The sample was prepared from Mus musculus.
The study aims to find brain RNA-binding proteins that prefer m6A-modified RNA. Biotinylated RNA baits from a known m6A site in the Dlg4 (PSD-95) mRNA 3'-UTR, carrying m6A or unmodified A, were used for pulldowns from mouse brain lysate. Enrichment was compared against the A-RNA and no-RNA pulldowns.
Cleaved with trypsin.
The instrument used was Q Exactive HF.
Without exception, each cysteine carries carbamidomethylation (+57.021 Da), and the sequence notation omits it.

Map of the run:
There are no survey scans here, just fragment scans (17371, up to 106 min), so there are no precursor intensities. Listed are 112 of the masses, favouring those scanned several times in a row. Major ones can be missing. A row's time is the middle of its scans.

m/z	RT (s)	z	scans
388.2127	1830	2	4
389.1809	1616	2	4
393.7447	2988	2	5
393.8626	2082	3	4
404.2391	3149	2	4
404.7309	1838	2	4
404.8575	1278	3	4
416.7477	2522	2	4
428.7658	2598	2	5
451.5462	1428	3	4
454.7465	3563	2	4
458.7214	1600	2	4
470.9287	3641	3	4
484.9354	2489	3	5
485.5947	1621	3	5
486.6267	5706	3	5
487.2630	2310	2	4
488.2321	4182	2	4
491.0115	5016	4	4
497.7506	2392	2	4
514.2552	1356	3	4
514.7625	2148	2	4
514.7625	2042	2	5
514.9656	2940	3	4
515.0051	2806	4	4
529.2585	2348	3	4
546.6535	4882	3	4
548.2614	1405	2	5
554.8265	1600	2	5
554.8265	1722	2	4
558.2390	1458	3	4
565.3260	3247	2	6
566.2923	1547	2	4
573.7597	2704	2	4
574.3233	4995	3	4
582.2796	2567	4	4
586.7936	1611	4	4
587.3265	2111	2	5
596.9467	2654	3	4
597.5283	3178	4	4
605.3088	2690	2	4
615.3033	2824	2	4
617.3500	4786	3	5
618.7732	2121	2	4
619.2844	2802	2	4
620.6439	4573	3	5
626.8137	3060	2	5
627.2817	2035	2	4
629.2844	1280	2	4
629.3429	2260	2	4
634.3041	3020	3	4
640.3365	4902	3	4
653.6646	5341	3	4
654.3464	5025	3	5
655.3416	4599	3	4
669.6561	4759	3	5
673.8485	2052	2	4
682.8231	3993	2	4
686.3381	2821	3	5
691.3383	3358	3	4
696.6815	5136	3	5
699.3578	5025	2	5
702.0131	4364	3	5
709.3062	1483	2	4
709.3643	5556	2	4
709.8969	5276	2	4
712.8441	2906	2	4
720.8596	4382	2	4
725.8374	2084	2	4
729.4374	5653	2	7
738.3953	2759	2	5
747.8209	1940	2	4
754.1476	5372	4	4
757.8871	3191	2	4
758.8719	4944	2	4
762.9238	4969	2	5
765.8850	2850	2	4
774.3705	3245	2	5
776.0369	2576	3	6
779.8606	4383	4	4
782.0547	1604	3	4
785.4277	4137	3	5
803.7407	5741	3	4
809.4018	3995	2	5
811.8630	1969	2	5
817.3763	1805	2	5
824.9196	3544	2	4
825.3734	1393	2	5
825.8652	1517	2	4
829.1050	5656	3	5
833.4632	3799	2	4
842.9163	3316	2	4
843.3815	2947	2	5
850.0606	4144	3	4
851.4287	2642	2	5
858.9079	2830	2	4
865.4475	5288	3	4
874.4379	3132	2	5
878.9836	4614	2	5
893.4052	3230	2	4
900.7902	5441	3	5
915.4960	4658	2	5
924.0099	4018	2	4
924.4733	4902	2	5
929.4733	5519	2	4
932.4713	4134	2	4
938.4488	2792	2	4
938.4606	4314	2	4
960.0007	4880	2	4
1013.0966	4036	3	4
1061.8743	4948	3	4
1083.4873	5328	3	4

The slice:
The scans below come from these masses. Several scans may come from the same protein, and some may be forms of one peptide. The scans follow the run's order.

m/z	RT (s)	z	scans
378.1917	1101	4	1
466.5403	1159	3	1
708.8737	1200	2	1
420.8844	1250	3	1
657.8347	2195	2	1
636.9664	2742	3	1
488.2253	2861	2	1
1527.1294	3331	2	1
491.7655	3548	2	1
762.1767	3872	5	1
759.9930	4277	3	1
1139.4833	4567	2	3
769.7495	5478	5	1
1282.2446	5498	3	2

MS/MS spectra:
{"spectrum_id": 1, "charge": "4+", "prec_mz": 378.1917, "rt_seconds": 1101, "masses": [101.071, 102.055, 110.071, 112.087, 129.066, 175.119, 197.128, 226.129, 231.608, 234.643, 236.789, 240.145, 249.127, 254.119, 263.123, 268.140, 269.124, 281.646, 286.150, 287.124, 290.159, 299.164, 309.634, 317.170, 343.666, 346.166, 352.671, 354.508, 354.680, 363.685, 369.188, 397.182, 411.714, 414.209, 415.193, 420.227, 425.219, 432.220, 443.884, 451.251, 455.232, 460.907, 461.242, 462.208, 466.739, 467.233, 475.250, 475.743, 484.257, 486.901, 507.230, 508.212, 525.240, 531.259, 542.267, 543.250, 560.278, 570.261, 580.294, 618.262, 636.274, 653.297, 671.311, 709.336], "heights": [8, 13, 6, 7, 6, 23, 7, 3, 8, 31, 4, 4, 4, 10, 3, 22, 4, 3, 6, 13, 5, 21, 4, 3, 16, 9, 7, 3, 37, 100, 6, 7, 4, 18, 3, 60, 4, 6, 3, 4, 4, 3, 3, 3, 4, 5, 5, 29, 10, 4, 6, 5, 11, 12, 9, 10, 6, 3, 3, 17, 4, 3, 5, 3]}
Annotation: 175.119 [y1 +R], 234.643 [y3^2+ +HR], 299.164 [y4^2+ +E], 363.685 [y5^2+ +E], 420.227 [y6^2+ +I], 484.257 [y7^2+ +Q], 460.907 [y10^3+ +REQ], 286.150 [b2 +ER], 415.193 [b3 +E], 543.250 [b4 +Q], 671.311 [b5 +Q], 451.251 [y3-17], 226.129 [y3-17^2+], 580.294 [y4-17], 290.159 [y4-18^2+], 709.336 [y5-17], 354.680 [y5-18^2+], 411.714 [y6-17^2+], 475.250 [y7-18^2+], 475.743 [y7-17^2+], 268.140 [b2-18], 269.124 [b2-17], 397.182 [b3-18], 525.240 [b4-18], 263.123 [b4-18^2+], 653.297 [b5-18], 102.055 [a1], 414.209 [internal REQ], 542.267 [internal REQQ], 101.071 [immonium Q], 110.071 [immonium H], 112.087 [immonium R-17], 461.242 [y10^3+ isotope]
Rank 1: EREQQIEEHRR (near certain)
Source protein: Drebrin (Dbn1, Q9QXS6)

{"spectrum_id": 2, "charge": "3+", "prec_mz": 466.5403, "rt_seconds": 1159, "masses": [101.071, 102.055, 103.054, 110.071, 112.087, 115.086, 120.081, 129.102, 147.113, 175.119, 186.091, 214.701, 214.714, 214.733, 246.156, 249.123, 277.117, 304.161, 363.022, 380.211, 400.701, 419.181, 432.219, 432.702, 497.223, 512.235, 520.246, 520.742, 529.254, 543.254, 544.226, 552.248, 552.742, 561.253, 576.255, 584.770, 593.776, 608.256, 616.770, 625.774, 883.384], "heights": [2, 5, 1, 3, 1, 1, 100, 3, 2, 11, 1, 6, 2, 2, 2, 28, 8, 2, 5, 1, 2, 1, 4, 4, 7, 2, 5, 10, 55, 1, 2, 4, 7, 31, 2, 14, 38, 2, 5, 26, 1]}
Annotation: 175.119 [y1 +R], 304.161 [y2 +E], 432.219 [y3 +Q], 432.702 [y6^2+ +RM[Oxidation]E], 497.223 [y7^2+ +E], 625.774 [y9^2+ +EQ], 277.117 [b2 +FE], 419.181 [b6^2+], 543.254 [y4-18], 400.701 [y6-64^2+], 552.248 [y8-18^2+], 552.742 [y8-17^2+], 593.776 [y9-64^2+], 616.770 [y9-18^2+], 249.123 [a2], 101.071 [immonium Q], 102.055 [immonium E], 112.087 [immonium R-17], 120.081 [immonium F]
Rank 1: FEQERM[Oxidation]EQER (near certain)
Source protein: Drebrin (Dbn1, Q9QXS6)

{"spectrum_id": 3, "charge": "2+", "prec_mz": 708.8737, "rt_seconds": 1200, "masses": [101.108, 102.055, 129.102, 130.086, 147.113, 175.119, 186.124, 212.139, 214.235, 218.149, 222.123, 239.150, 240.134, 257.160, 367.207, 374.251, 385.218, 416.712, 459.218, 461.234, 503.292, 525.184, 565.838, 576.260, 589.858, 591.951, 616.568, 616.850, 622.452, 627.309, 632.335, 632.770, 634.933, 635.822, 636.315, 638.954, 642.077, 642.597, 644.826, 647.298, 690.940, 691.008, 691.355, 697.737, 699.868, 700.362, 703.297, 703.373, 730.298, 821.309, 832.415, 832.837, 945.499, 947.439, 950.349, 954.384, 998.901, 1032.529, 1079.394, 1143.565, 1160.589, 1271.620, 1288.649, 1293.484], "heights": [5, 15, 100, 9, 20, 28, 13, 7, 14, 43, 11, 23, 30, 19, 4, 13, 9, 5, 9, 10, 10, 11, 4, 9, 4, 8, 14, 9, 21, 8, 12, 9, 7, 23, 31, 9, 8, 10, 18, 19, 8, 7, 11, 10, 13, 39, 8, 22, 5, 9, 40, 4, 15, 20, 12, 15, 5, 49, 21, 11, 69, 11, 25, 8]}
Annotation: 175.119 [y1 +R], 374.251 [y3 +AK], 503.292 [y4 +E], 632.335 [y5 +E], 703.373 [y6 +A], 832.415 [y7 +E], 416.712 [y7^2+], 945.499 [y8 +L], 1032.529 [y9 +S], 1160.589 [y10 +Q], 1288.649 [y11 +Q], 644.826 [y11^2+], 257.160 [b2 +KQ], 385.218 [b3 +Q], 1143.565 [y10-17], 1271.620 [y11-17], 635.822 [y11-18^2+], 636.315 [y11-17^2+], 239.150 [b2-18], 240.134 [b2-17], 367.207 [b3-18], 101.108 [a1], 699.868 [precursor-18^2+], 700.362 [precursor-17^2+], 102.055 [immonium E]
Rank 1: KQQSLEAEEAKR (near certain)
Source protein: Drebrin (Dbn1, Q9QXS6)
Likely also present: KGTGDCSDEEVDGKADGADAK (3+, m/z 708.97): 147.113 [y1], 186.124 [b2], 218.149 [y2], 459.218 [b5], 461.234 [y5], 576.260 [y6], 647.298 [y7], 821.309 [b8], 947.439 [y10], 950.349 [b9], 1079.394 [b10], 1293.484 [b12]

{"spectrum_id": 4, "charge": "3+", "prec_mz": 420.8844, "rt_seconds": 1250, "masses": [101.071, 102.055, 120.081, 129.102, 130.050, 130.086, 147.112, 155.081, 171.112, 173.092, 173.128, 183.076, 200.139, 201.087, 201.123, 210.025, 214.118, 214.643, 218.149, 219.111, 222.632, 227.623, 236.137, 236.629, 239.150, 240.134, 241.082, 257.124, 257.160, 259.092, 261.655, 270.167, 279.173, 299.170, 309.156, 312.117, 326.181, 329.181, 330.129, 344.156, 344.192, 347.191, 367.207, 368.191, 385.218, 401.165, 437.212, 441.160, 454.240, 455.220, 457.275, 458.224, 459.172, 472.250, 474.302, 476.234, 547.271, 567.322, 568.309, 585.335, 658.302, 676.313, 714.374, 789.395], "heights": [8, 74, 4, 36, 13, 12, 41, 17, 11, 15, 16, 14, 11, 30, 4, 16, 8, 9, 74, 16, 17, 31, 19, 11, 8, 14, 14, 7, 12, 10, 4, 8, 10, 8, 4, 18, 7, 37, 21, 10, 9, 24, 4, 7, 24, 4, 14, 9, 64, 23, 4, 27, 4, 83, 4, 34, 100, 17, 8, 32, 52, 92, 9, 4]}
Relative to scan 3, this peptide measures about 156.10 Da lighter. Shared peaks include scan 3's b2 and b3. Shifted by that mass: that scan's y3 to 218.149 (y2 here), y4 to 347.191 (y3 here), y5 to 476.234 (y4 here), y6 to 547.271 (y5 here), y7 to 676.313 (y6 here).
Annotation: 147.112 [y1 +K], 218.149 [y2 +A], 347.191 [y3 +E], 476.234 [y4 +E], 547.271 [y5 +A], 676.313 [y6 +E], 789.395 [y7 +L], 257.160 [b2 +KQ], 385.218 [b3 +Q], 472.250 [b4 +S], 236.629 [b4^2+], 585.335 [b5 +L], 714.374 [b6 +E], 129.102 [y1-18], 130.086 [y1-17], 200.139 [y2-18], 201.123 [y2-17], 329.181 [y3-18], 458.224 [y4-18], 658.302 [y6-18], 239.150 [b2-18], 240.134 [b2-17], 120.081 [b2-18^2+], 367.207 [b3-18], 368.191 [b3-17], 454.240 [b4-18], 455.220 [b4-17], 227.623 [b4-18^2+], 567.322 [b5-18], 568.309 [b5-17], 173.092 [internal EA-28], 183.076 [internal EA-18], 201.087 [internal EA], 241.082 [internal EE-18], 257.124 [internal QQ], 259.092 [internal EE], 312.117 [internal EAE-18], 330.129 [internal EAE], 344.156 [internal QQS], 401.165 [internal AEEA], 459.172 [internal EAEE], 101.071 [immonium Q], 102.055 [immonium E]
Rank 1: KQQSLEAEEAK (near certain)
Source protein: Drebrin (Dbn1, Q9QXS6)

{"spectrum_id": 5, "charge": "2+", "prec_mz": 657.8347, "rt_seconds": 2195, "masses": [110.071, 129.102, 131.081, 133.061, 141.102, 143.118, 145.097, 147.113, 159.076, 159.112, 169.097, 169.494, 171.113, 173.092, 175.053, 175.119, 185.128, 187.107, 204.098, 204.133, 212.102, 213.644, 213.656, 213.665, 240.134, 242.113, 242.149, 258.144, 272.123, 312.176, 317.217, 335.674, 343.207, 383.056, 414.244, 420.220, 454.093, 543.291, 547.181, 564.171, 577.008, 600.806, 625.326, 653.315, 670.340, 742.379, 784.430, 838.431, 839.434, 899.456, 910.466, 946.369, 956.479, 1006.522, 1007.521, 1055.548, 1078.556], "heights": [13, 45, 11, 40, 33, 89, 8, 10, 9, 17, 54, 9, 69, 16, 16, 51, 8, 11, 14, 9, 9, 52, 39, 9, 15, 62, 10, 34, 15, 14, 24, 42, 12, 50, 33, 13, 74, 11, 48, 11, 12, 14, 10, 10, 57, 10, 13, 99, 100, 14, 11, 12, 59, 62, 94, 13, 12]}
Annotation: 175.119 [y1 +R], 343.207 [y3 +PA], 414.244 [y4 +A], 543.291 [y5 +E], 784.430 [y7 +QL], 899.456 [y8 +D], 956.479 [y9 +G], 1055.548 [y10 +V], 173.092 [b2 +AT], 242.113 [b3-18], 145.097 [a2]
Rank 1: ATSVGDQLEAPAR (near certain)
Source protein: Phospholipid-transporting ATPase IB (Atp8a2, P98200)

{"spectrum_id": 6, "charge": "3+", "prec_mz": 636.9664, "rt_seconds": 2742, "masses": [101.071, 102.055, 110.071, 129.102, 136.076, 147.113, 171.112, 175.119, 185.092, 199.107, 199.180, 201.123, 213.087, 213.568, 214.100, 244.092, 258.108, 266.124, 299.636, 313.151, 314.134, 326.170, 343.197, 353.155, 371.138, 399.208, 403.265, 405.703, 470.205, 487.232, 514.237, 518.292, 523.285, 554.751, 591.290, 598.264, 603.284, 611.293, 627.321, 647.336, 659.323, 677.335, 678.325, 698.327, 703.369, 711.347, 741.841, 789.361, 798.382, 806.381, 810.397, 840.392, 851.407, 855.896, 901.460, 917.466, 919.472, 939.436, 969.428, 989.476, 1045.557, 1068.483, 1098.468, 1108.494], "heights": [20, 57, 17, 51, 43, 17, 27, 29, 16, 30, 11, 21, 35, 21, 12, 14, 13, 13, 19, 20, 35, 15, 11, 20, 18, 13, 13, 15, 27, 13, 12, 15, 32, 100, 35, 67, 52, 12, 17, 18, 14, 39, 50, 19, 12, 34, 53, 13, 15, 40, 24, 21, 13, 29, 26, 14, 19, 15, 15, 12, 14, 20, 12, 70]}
Annotation: 175.119 [y1 +R], 399.208 [y3 +SH], 514.237 [y4 +D], 627.321 [y5 +L], 851.407 [y7 +SH], 1108.494 [y9 +PC], 554.751 [y9^2+], 611.293 [y10^2+ +L], 741.841 [y13^2+ +SSS], 798.382 [y14^2+ +L], 855.896 [y15^2+ +N[Deamidated]], 603.284 [y16^3+ +P], 199.107 [b2 +TP], 314.134 [b3 +N[Deamidated]], 698.327 [b13^2+], 171.112 [a2], 326.170 [internal PN[Deamidated]L], 110.071 [immonium H]
Rank 1: TPN[Deamidated]LSSSLPCSHLDSHR (near certain)
Source protein: Drebrin (Dbn1, Q9QXS6)

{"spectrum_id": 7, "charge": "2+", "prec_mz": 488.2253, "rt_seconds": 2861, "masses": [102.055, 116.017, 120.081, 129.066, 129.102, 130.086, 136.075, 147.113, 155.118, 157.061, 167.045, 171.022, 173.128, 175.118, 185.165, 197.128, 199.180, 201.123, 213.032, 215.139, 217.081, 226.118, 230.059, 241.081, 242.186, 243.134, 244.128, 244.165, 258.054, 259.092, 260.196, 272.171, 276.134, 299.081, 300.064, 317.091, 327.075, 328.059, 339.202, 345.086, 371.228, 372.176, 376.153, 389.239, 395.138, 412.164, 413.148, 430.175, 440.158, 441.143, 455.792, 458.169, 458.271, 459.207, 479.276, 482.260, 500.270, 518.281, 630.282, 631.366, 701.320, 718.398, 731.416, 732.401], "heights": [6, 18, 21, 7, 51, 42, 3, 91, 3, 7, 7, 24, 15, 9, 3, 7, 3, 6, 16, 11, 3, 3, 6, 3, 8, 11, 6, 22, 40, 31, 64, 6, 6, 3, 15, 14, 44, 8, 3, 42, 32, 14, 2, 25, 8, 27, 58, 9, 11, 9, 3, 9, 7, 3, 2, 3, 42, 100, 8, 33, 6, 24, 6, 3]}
Annotation: 147.113 [y1 +K], 260.196 [y2 +L], 389.239 [y3 +E], 518.281 [y4 +E], 458.169 [b4], 129.102 [y1-18], 130.086 [y1-17], 242.186 [y2-18], 371.228 [y3-18], 500.270 [y4-18], 440.158 [b4-18], 441.143 [b4-17], 430.175 [a4], 372.176 [internal EEL], 102.055 [immonium E]
Rank 1: MPDNEELK (very likely)
Source protein: Zinc finger and SCAN domain-containing protein 10 (Zscan10, Q3URR7)

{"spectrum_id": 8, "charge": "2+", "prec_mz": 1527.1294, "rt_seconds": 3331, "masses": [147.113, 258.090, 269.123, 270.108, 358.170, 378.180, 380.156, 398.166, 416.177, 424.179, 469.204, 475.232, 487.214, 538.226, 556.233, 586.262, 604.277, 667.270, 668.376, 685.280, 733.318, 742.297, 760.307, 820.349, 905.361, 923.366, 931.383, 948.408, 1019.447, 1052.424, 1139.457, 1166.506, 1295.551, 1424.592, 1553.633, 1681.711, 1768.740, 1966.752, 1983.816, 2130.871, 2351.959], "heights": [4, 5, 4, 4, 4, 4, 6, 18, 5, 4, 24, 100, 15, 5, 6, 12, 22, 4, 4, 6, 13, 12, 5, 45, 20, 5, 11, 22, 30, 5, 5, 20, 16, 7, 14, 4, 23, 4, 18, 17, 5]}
Annotation: 147.113 [y1 +K], 378.180 [y3 +CA], 475.232 [y4 +P], 604.277 [y5 +E], 733.318 [y6 +E], 820.349 [y7 +S], 948.408 [y8 +Q], 1019.447 [y9 +A], 1166.506 [y10 +F], 1295.551 [y11 +E], 1424.592 [y12 +E], 1553.633 [y13 +E], 1681.711 [y14 +Q], 1768.740 [y15 +S], 1983.816 [y17 +SQ], 2130.871 [y18 +F], 416.177 [b4], 487.214 [b5 +A], 760.307 [b8 +SEG], 923.366 [b9 +Y], 586.262 [y5-18], 931.383 [y8-17], 270.108 [b3-18], 398.166 [b4-18], 469.204 [b5-18], 556.233 [b6-18], 685.280 [b7-18], 742.297 [b8-18], 905.361 [b9-18], 1052.424 [b10-18], 1139.457 [b11-18], 258.090 [internal PC], 358.170 [internal GTQA]
Rank 1: EGTQASEGYFSQSQEEEFAQSEEPCAK (near certain)
Source protein: Drebrin (Dbn1, Q9QXS6)

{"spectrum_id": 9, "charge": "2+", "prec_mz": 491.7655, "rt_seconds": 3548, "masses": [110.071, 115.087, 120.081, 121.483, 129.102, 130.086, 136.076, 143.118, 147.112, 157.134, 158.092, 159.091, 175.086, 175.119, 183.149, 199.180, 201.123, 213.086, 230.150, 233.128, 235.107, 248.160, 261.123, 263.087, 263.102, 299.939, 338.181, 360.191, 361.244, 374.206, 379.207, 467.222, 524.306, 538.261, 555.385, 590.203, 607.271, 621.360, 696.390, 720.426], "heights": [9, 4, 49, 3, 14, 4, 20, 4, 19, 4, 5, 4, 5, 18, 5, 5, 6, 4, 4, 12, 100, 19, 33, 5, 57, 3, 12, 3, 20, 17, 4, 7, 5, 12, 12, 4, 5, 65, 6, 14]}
Annotation: 147.112 [y1 +K], 248.160 [y2 +T], 361.244 [y3 +I], 524.306 [y4 +Y], 621.360 [y5 +P], 720.426 [y6 +V], 263.102 [b2 +DF], 129.102 [y1-18], 130.086 [y1-17], 230.150 [y2-18], 235.107 [a2], 233.128 [internal PY-28], 261.123 [internal PY], 360.191 [internal VPY], 374.206 [internal PYI], 120.081 [immonium F], 136.076 [immonium Y]
Rank 1: DFVPYITK (near certain)
Source protein: Tuberin (Tsc2, Q61037)

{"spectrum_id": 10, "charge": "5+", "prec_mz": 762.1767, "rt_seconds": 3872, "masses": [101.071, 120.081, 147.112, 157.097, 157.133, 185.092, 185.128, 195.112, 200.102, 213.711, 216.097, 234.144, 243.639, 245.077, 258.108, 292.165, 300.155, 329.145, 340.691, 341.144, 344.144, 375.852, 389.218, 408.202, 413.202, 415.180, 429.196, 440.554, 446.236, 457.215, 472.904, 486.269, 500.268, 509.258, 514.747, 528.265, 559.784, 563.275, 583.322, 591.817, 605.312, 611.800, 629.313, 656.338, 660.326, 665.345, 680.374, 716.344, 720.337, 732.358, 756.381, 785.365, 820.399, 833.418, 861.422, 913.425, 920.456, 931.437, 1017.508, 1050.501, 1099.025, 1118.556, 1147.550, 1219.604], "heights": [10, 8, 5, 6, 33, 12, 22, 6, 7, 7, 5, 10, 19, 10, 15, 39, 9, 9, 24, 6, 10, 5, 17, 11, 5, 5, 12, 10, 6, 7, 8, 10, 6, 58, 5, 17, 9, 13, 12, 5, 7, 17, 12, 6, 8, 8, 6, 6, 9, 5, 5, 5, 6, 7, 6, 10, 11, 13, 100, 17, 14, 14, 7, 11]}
Annotation: 147.112 [y1 +K], 234.144 [y2 +S], 605.312 [y5 +EEL], 720.337 [y6 +D], 833.418 [y7 +L], 920.456 [y8 +S], 1017.508 [y9 +P], 509.258 [y9^2+], 1118.556 [y10 +T], 559.784 [y10^2+], 1219.604 [y11 +T], 1050.501 [y19^2+], 1099.025 [y20^2+ +P], 1147.550 [y21^2+ +P], 185.128 [b2 +AL], 300.155 [b3 +D], 429.196 [b4 +E], 528.265 [b5 +V], 629.313 [b6 +T], 716.344 [b7 +S], 931.437 [b9 +SQ], 785.365 [b8-18], 913.425 [b9-18], 157.133 [a2], 500.268 [a5], 157.097 [internal PS-28], 185.092 [internal PS], 195.112 [internal PP], 200.102 [internal AQ], 216.097 [internal SQ], 245.077 [internal DE], 258.108 [internal QE], 292.165 [internal PPP], 329.145 [internal QEA], 344.144 [internal DEV], 389.218 [internal PPPP], 413.202 [internal PSLD], 486.269 [internal PPPPP], 583.322 [internal PPPPPP], 101.071 [immonium Q]
Rank 1: ALDEVTSSQPPPPPPPPPPTQEAQETTPSLDEELSK (near certain)
Source protein: Drebrin (Dbn1, Q9QXS6)

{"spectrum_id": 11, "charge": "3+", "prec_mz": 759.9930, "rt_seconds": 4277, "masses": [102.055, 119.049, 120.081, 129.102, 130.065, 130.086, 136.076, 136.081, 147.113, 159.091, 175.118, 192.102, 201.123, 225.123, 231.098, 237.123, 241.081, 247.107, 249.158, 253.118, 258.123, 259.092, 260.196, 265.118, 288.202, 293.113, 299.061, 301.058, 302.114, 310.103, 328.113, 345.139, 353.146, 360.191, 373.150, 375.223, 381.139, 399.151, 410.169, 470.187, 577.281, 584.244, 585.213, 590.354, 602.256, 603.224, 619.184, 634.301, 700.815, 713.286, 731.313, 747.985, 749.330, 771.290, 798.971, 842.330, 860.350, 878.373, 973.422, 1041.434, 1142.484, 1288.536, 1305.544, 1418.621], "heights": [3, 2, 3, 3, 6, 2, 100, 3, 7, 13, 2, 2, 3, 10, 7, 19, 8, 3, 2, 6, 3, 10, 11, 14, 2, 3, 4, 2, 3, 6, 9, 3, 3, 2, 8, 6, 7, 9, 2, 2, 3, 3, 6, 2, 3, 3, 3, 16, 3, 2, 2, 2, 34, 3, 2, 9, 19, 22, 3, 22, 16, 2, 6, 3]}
Annotation: 147.113 [y1 +K], 260.196 [y2 +L], 375.223 [y3 +D], 577.281 [y5 +SD], 634.301 [y6 +G], 749.330 [y7 +D], 878.373 [y8 +E], 1041.434 [y9 +Y], 1142.484 [y10 +T], 1305.544 [y11 +Y], 1418.621 [y12 +L], 259.092 [b2 +EE], 603.224 [b6], 973.422 [b9 +WAL], 129.102 [y1-18], 130.086 [y1-17], 731.313 [y7-18], 700.815 [y12-18^2+], 241.081 [b2-18], 328.113 [b3-18], 399.151 [b4-18], 470.187 [b5-18], 585.213 [b6-18], 771.290 [b7-18], 842.330 [b8-18], 102.055 [a1], 231.098 [a2], 237.123 [internal YT-28], 247.107 [internal YT-18], 258.123 [internal WA], 265.118 [internal YT], 293.113 [internal YE], 302.114 [internal DW], 345.139 [internal SAAD], 373.150 [internal ADW], 136.076 [immonium Y], 159.091 [immonium W]
Rank 1: EESAADWALYTYEDGSDDLK (near certain)
Source protein: Drebrin (Dbn1, Q9QXS6)

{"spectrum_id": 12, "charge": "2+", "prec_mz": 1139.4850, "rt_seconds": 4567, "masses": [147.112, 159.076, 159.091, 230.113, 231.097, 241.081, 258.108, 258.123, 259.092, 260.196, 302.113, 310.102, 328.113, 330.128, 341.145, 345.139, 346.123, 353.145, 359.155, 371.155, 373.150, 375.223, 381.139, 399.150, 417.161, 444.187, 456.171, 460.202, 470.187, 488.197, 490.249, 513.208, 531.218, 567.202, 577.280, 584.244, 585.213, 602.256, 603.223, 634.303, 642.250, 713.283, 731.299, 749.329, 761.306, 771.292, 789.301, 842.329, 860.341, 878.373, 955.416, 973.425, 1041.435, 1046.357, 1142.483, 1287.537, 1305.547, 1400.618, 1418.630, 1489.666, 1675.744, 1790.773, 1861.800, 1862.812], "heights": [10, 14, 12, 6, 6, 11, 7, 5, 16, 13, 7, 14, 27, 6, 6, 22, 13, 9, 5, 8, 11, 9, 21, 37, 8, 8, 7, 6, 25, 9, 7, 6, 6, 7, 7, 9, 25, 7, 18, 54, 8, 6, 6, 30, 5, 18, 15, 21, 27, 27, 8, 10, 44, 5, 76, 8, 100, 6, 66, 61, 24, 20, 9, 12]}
Same neutral mass as scan 11, in a different charge state, but 5 min later. Recurring here: that scan's y5, y6, y7, y8, y9, y10, y11 and y12.
Annotation: 147.112 [y1 +K], 260.196 [y2 +L], 375.223 [y3 +D], 490.249 [y4 +D], 577.280 [y5 +S], 634.303 [y6 +G], 749.329 [y7 +D], 878.373 [y8 +E], 1041.435 [y9 +Y], 1142.483 [y10 +T], 1305.547 [y11 +Y], 1418.630 [y12 +L], 1489.666 [y13 +A], 1675.744 [y14 +W], 1790.773 [y15 +D], 1861.800 [y16 +A], 259.092 [b2 +EE], 346.123 [b3 +S], 417.161 [b4 +A], 488.197 [b5 +A], 603.223 [b6 +D], 789.301 [b7 +W], 860.341 [b8 +A], 973.425 [b9 +L], 1287.537 [y11-18], 241.081 [b2-18], 328.113 [b3-18], 399.150 [b4-18], 470.187 [b5-18], 585.213 [b6-18], 771.292 [b7-18], 842.329 [b8-18], 955.416 [b9-18], 231.097 [a2], 460.202 [a5], 761.306 [a7], 159.076 [internal SA], 230.113 [internal SAA], 258.108 [internal AAD], 258.123 [internal WA], 302.113 [internal DW], 345.139 [internal SAAD], 359.155 [internal ESAA], 373.150 [internal ADW], 444.187 [internal AADW], 159.091 [immonium W], 1862.812 [y16 isotope]
Rank 1: EESAADWALYTYEDGSDDLK (near certain)
Source protein: Drebrin (Dbn1, Q9QXS6)

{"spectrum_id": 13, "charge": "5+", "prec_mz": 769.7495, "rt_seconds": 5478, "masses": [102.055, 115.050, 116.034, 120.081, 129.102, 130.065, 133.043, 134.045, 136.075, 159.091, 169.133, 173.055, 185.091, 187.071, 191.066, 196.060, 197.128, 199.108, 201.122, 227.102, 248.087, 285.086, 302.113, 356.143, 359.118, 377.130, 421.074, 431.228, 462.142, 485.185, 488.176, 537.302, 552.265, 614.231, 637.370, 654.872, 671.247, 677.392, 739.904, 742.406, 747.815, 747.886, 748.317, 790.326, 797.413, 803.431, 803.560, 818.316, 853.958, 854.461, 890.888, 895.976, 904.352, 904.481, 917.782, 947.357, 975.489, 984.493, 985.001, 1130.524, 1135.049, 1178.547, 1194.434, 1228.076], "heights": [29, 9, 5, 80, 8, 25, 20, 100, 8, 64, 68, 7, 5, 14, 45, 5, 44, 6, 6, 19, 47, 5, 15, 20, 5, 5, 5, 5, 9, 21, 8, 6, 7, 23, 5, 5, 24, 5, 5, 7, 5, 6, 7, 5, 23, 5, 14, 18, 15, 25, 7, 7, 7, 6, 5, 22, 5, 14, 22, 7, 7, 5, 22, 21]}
Annotation: 134.045 [y1 +D], 191.066 [y2 +G], 248.087 [y3 +G], 377.130 [y4 +E], 1194.434 [y11], 197.128 [b2 +VP], 637.370 [b6], 739.904 [b13^2+], 797.413 [b14^2+ +D], 853.958 [b15^2+ +I], 904.481 [b16^2+ +T], 984.493 [b17^2+ +C], 1135.049 [b19^2+ +WD], 1228.076 [b21^2+ +AD], 116.034 [y1-18], 173.055 [y2-18], 359.118 [y4-18], 895.976 [b16-17^2+], 975.489 [b17-18^2+], 169.133 [a2], 115.050 [internal GG], 187.071 [internal DA], 199.108 [internal PE-28], 227.102 [internal PE], 302.113 [internal WD], 356.143 [internal PEE], 462.142 [internal CWD], 485.185 [internal PEEE], 488.176 [internal WDAD], 552.265 [internal PPEID], 614.231 [internal PEEEE], 671.247 [internal PEEEEG], 102.055 [immonium E], 120.081 [immonium F], 133.043 [immonium C(cam)], 136.075 [immonium Y], 159.091 [immonium W], 854.461 [b15^2+ isotope], 985.001 [b17^2+ isotope]
Rank 1: VPPPVFYNKPPEIDITCWDADPVPEEEEGFEGGD (very likely)
Source protein: Drebrin (Dbn1, Q9QXS6)

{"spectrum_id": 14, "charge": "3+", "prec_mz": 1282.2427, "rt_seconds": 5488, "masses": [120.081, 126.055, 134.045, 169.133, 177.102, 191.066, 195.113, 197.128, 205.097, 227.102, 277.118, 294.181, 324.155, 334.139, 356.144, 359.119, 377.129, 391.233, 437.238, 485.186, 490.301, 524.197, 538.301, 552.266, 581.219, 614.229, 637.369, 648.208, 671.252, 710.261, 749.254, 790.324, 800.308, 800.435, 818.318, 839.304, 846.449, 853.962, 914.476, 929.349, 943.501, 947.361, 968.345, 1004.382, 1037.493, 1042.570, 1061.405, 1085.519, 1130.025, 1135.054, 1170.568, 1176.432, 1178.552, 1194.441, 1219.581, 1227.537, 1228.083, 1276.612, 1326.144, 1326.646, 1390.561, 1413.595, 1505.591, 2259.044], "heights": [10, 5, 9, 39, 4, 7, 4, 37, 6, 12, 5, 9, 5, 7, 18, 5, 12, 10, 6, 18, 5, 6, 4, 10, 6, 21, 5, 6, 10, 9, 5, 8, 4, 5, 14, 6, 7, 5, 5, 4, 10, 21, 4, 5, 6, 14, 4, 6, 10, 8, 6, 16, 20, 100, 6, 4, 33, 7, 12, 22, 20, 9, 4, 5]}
Same neutral mass as scan 13, in a different charge state and at about the same time. Recurring here: that scan's b6, b15^2+, b19^2+, b21^2+, y1, y2, y4 and y11.
Annotation: 134.045 [y1 +D], 191.066 [y2 +G], 377.129 [y4 +EG], 524.197 [y5 +F], 581.219 [y6 +G], 710.261 [y7 +E], 839.304 [y8 +E], 968.345 [y9 +E], 1194.441 [y11 +PE], 1390.561 [y13 +PV], 1505.591 [y14 +D], 197.128 [b2 +VP], 294.181 [b3 +P], 391.233 [b4 +P], 490.301 [b5 +V], 637.369 [b6 +F], 800.435 [b7 +Y], 914.476 [b8 +N], 1042.570 [b9 +K], 853.962 [b15^2+], 1135.054 [b19^2+], 1170.568 [b20^2+ +A], 1228.083 [b21^2+ +D], 1276.612 [b22^2+ +P], 1326.144 [b23^2+ +V], 359.119 [y4-18], 1176.432 [y11-18], 1219.581 [b21-17^2+], 169.133 [a2], 177.102 [internal GF-28], 195.113 [internal PP], 205.097 [internal GF], 227.102 [internal PE], 277.118 [internal FE], 324.155 [internal PPE], 334.139 [internal EGF], 356.144 [internal PEE], 437.238 [internal PPEI], 485.186 [internal PEEE], 538.301 [internal PPPVF], 552.266 [internal PPEID], 614.229 [internal PEEEE], 671.252 [internal PEEEEG], 120.081 [immonium F], 1326.646 [b23^2+ isotope]
Rank 1: VPPPVFYNKPPEIDITCWDADPVPEEEEGFEGGD (near certain)
Source protein: Drebrin (Dbn1, Q9QXS6)

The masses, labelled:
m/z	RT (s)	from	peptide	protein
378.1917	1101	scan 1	EREQQIEEHRR	Dbn1
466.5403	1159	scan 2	FEQERM[Oxidation]EQER	Dbn1
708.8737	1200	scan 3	KQQSLEAEEAKR	Dbn1
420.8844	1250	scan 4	KQQSLEAEEAK	Dbn1
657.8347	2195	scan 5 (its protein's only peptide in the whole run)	ATSVGDQLEAPAR	Atp8a2 (rests on one peptide)
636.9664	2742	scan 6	TPN[Deamidated]LSSSLPCSHLDSHR	Dbn1
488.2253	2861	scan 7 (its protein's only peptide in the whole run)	MPDNEELK	Zscan10 (rests on one peptide)
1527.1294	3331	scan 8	EGTQASEGYFSQSQEEEFAQSEEPCAK	Dbn1
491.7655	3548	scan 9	DFVPYITK	Tsc2
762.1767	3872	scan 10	ALDEVTSSQPPPPPPPPPPTQEAQETTPSLDEELSK	Dbn1
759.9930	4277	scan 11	EESAADWALYTYEDGSDDLK	Dbn1
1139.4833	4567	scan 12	EESAADWALYTYEDGSDDLK	Dbn1
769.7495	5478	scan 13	VPPPVFYNKPPEIDITCWDADPVPEEEEGFEGGD	Dbn1
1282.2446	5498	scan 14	VPPPVFYNKPPEIDITCWDADPVPEEEEGFEGGD	Dbn1

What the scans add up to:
- Scans 1, 2, 3, 4, 6, 8, 10, 11, 12, 13 and 14: 9 peptides of Drebrin (Dbn1, Q9QXS6). These scans cover residues 23-42, 206-215, 227-249, 358-374, 403-438 and 646-706 of its 706 residues.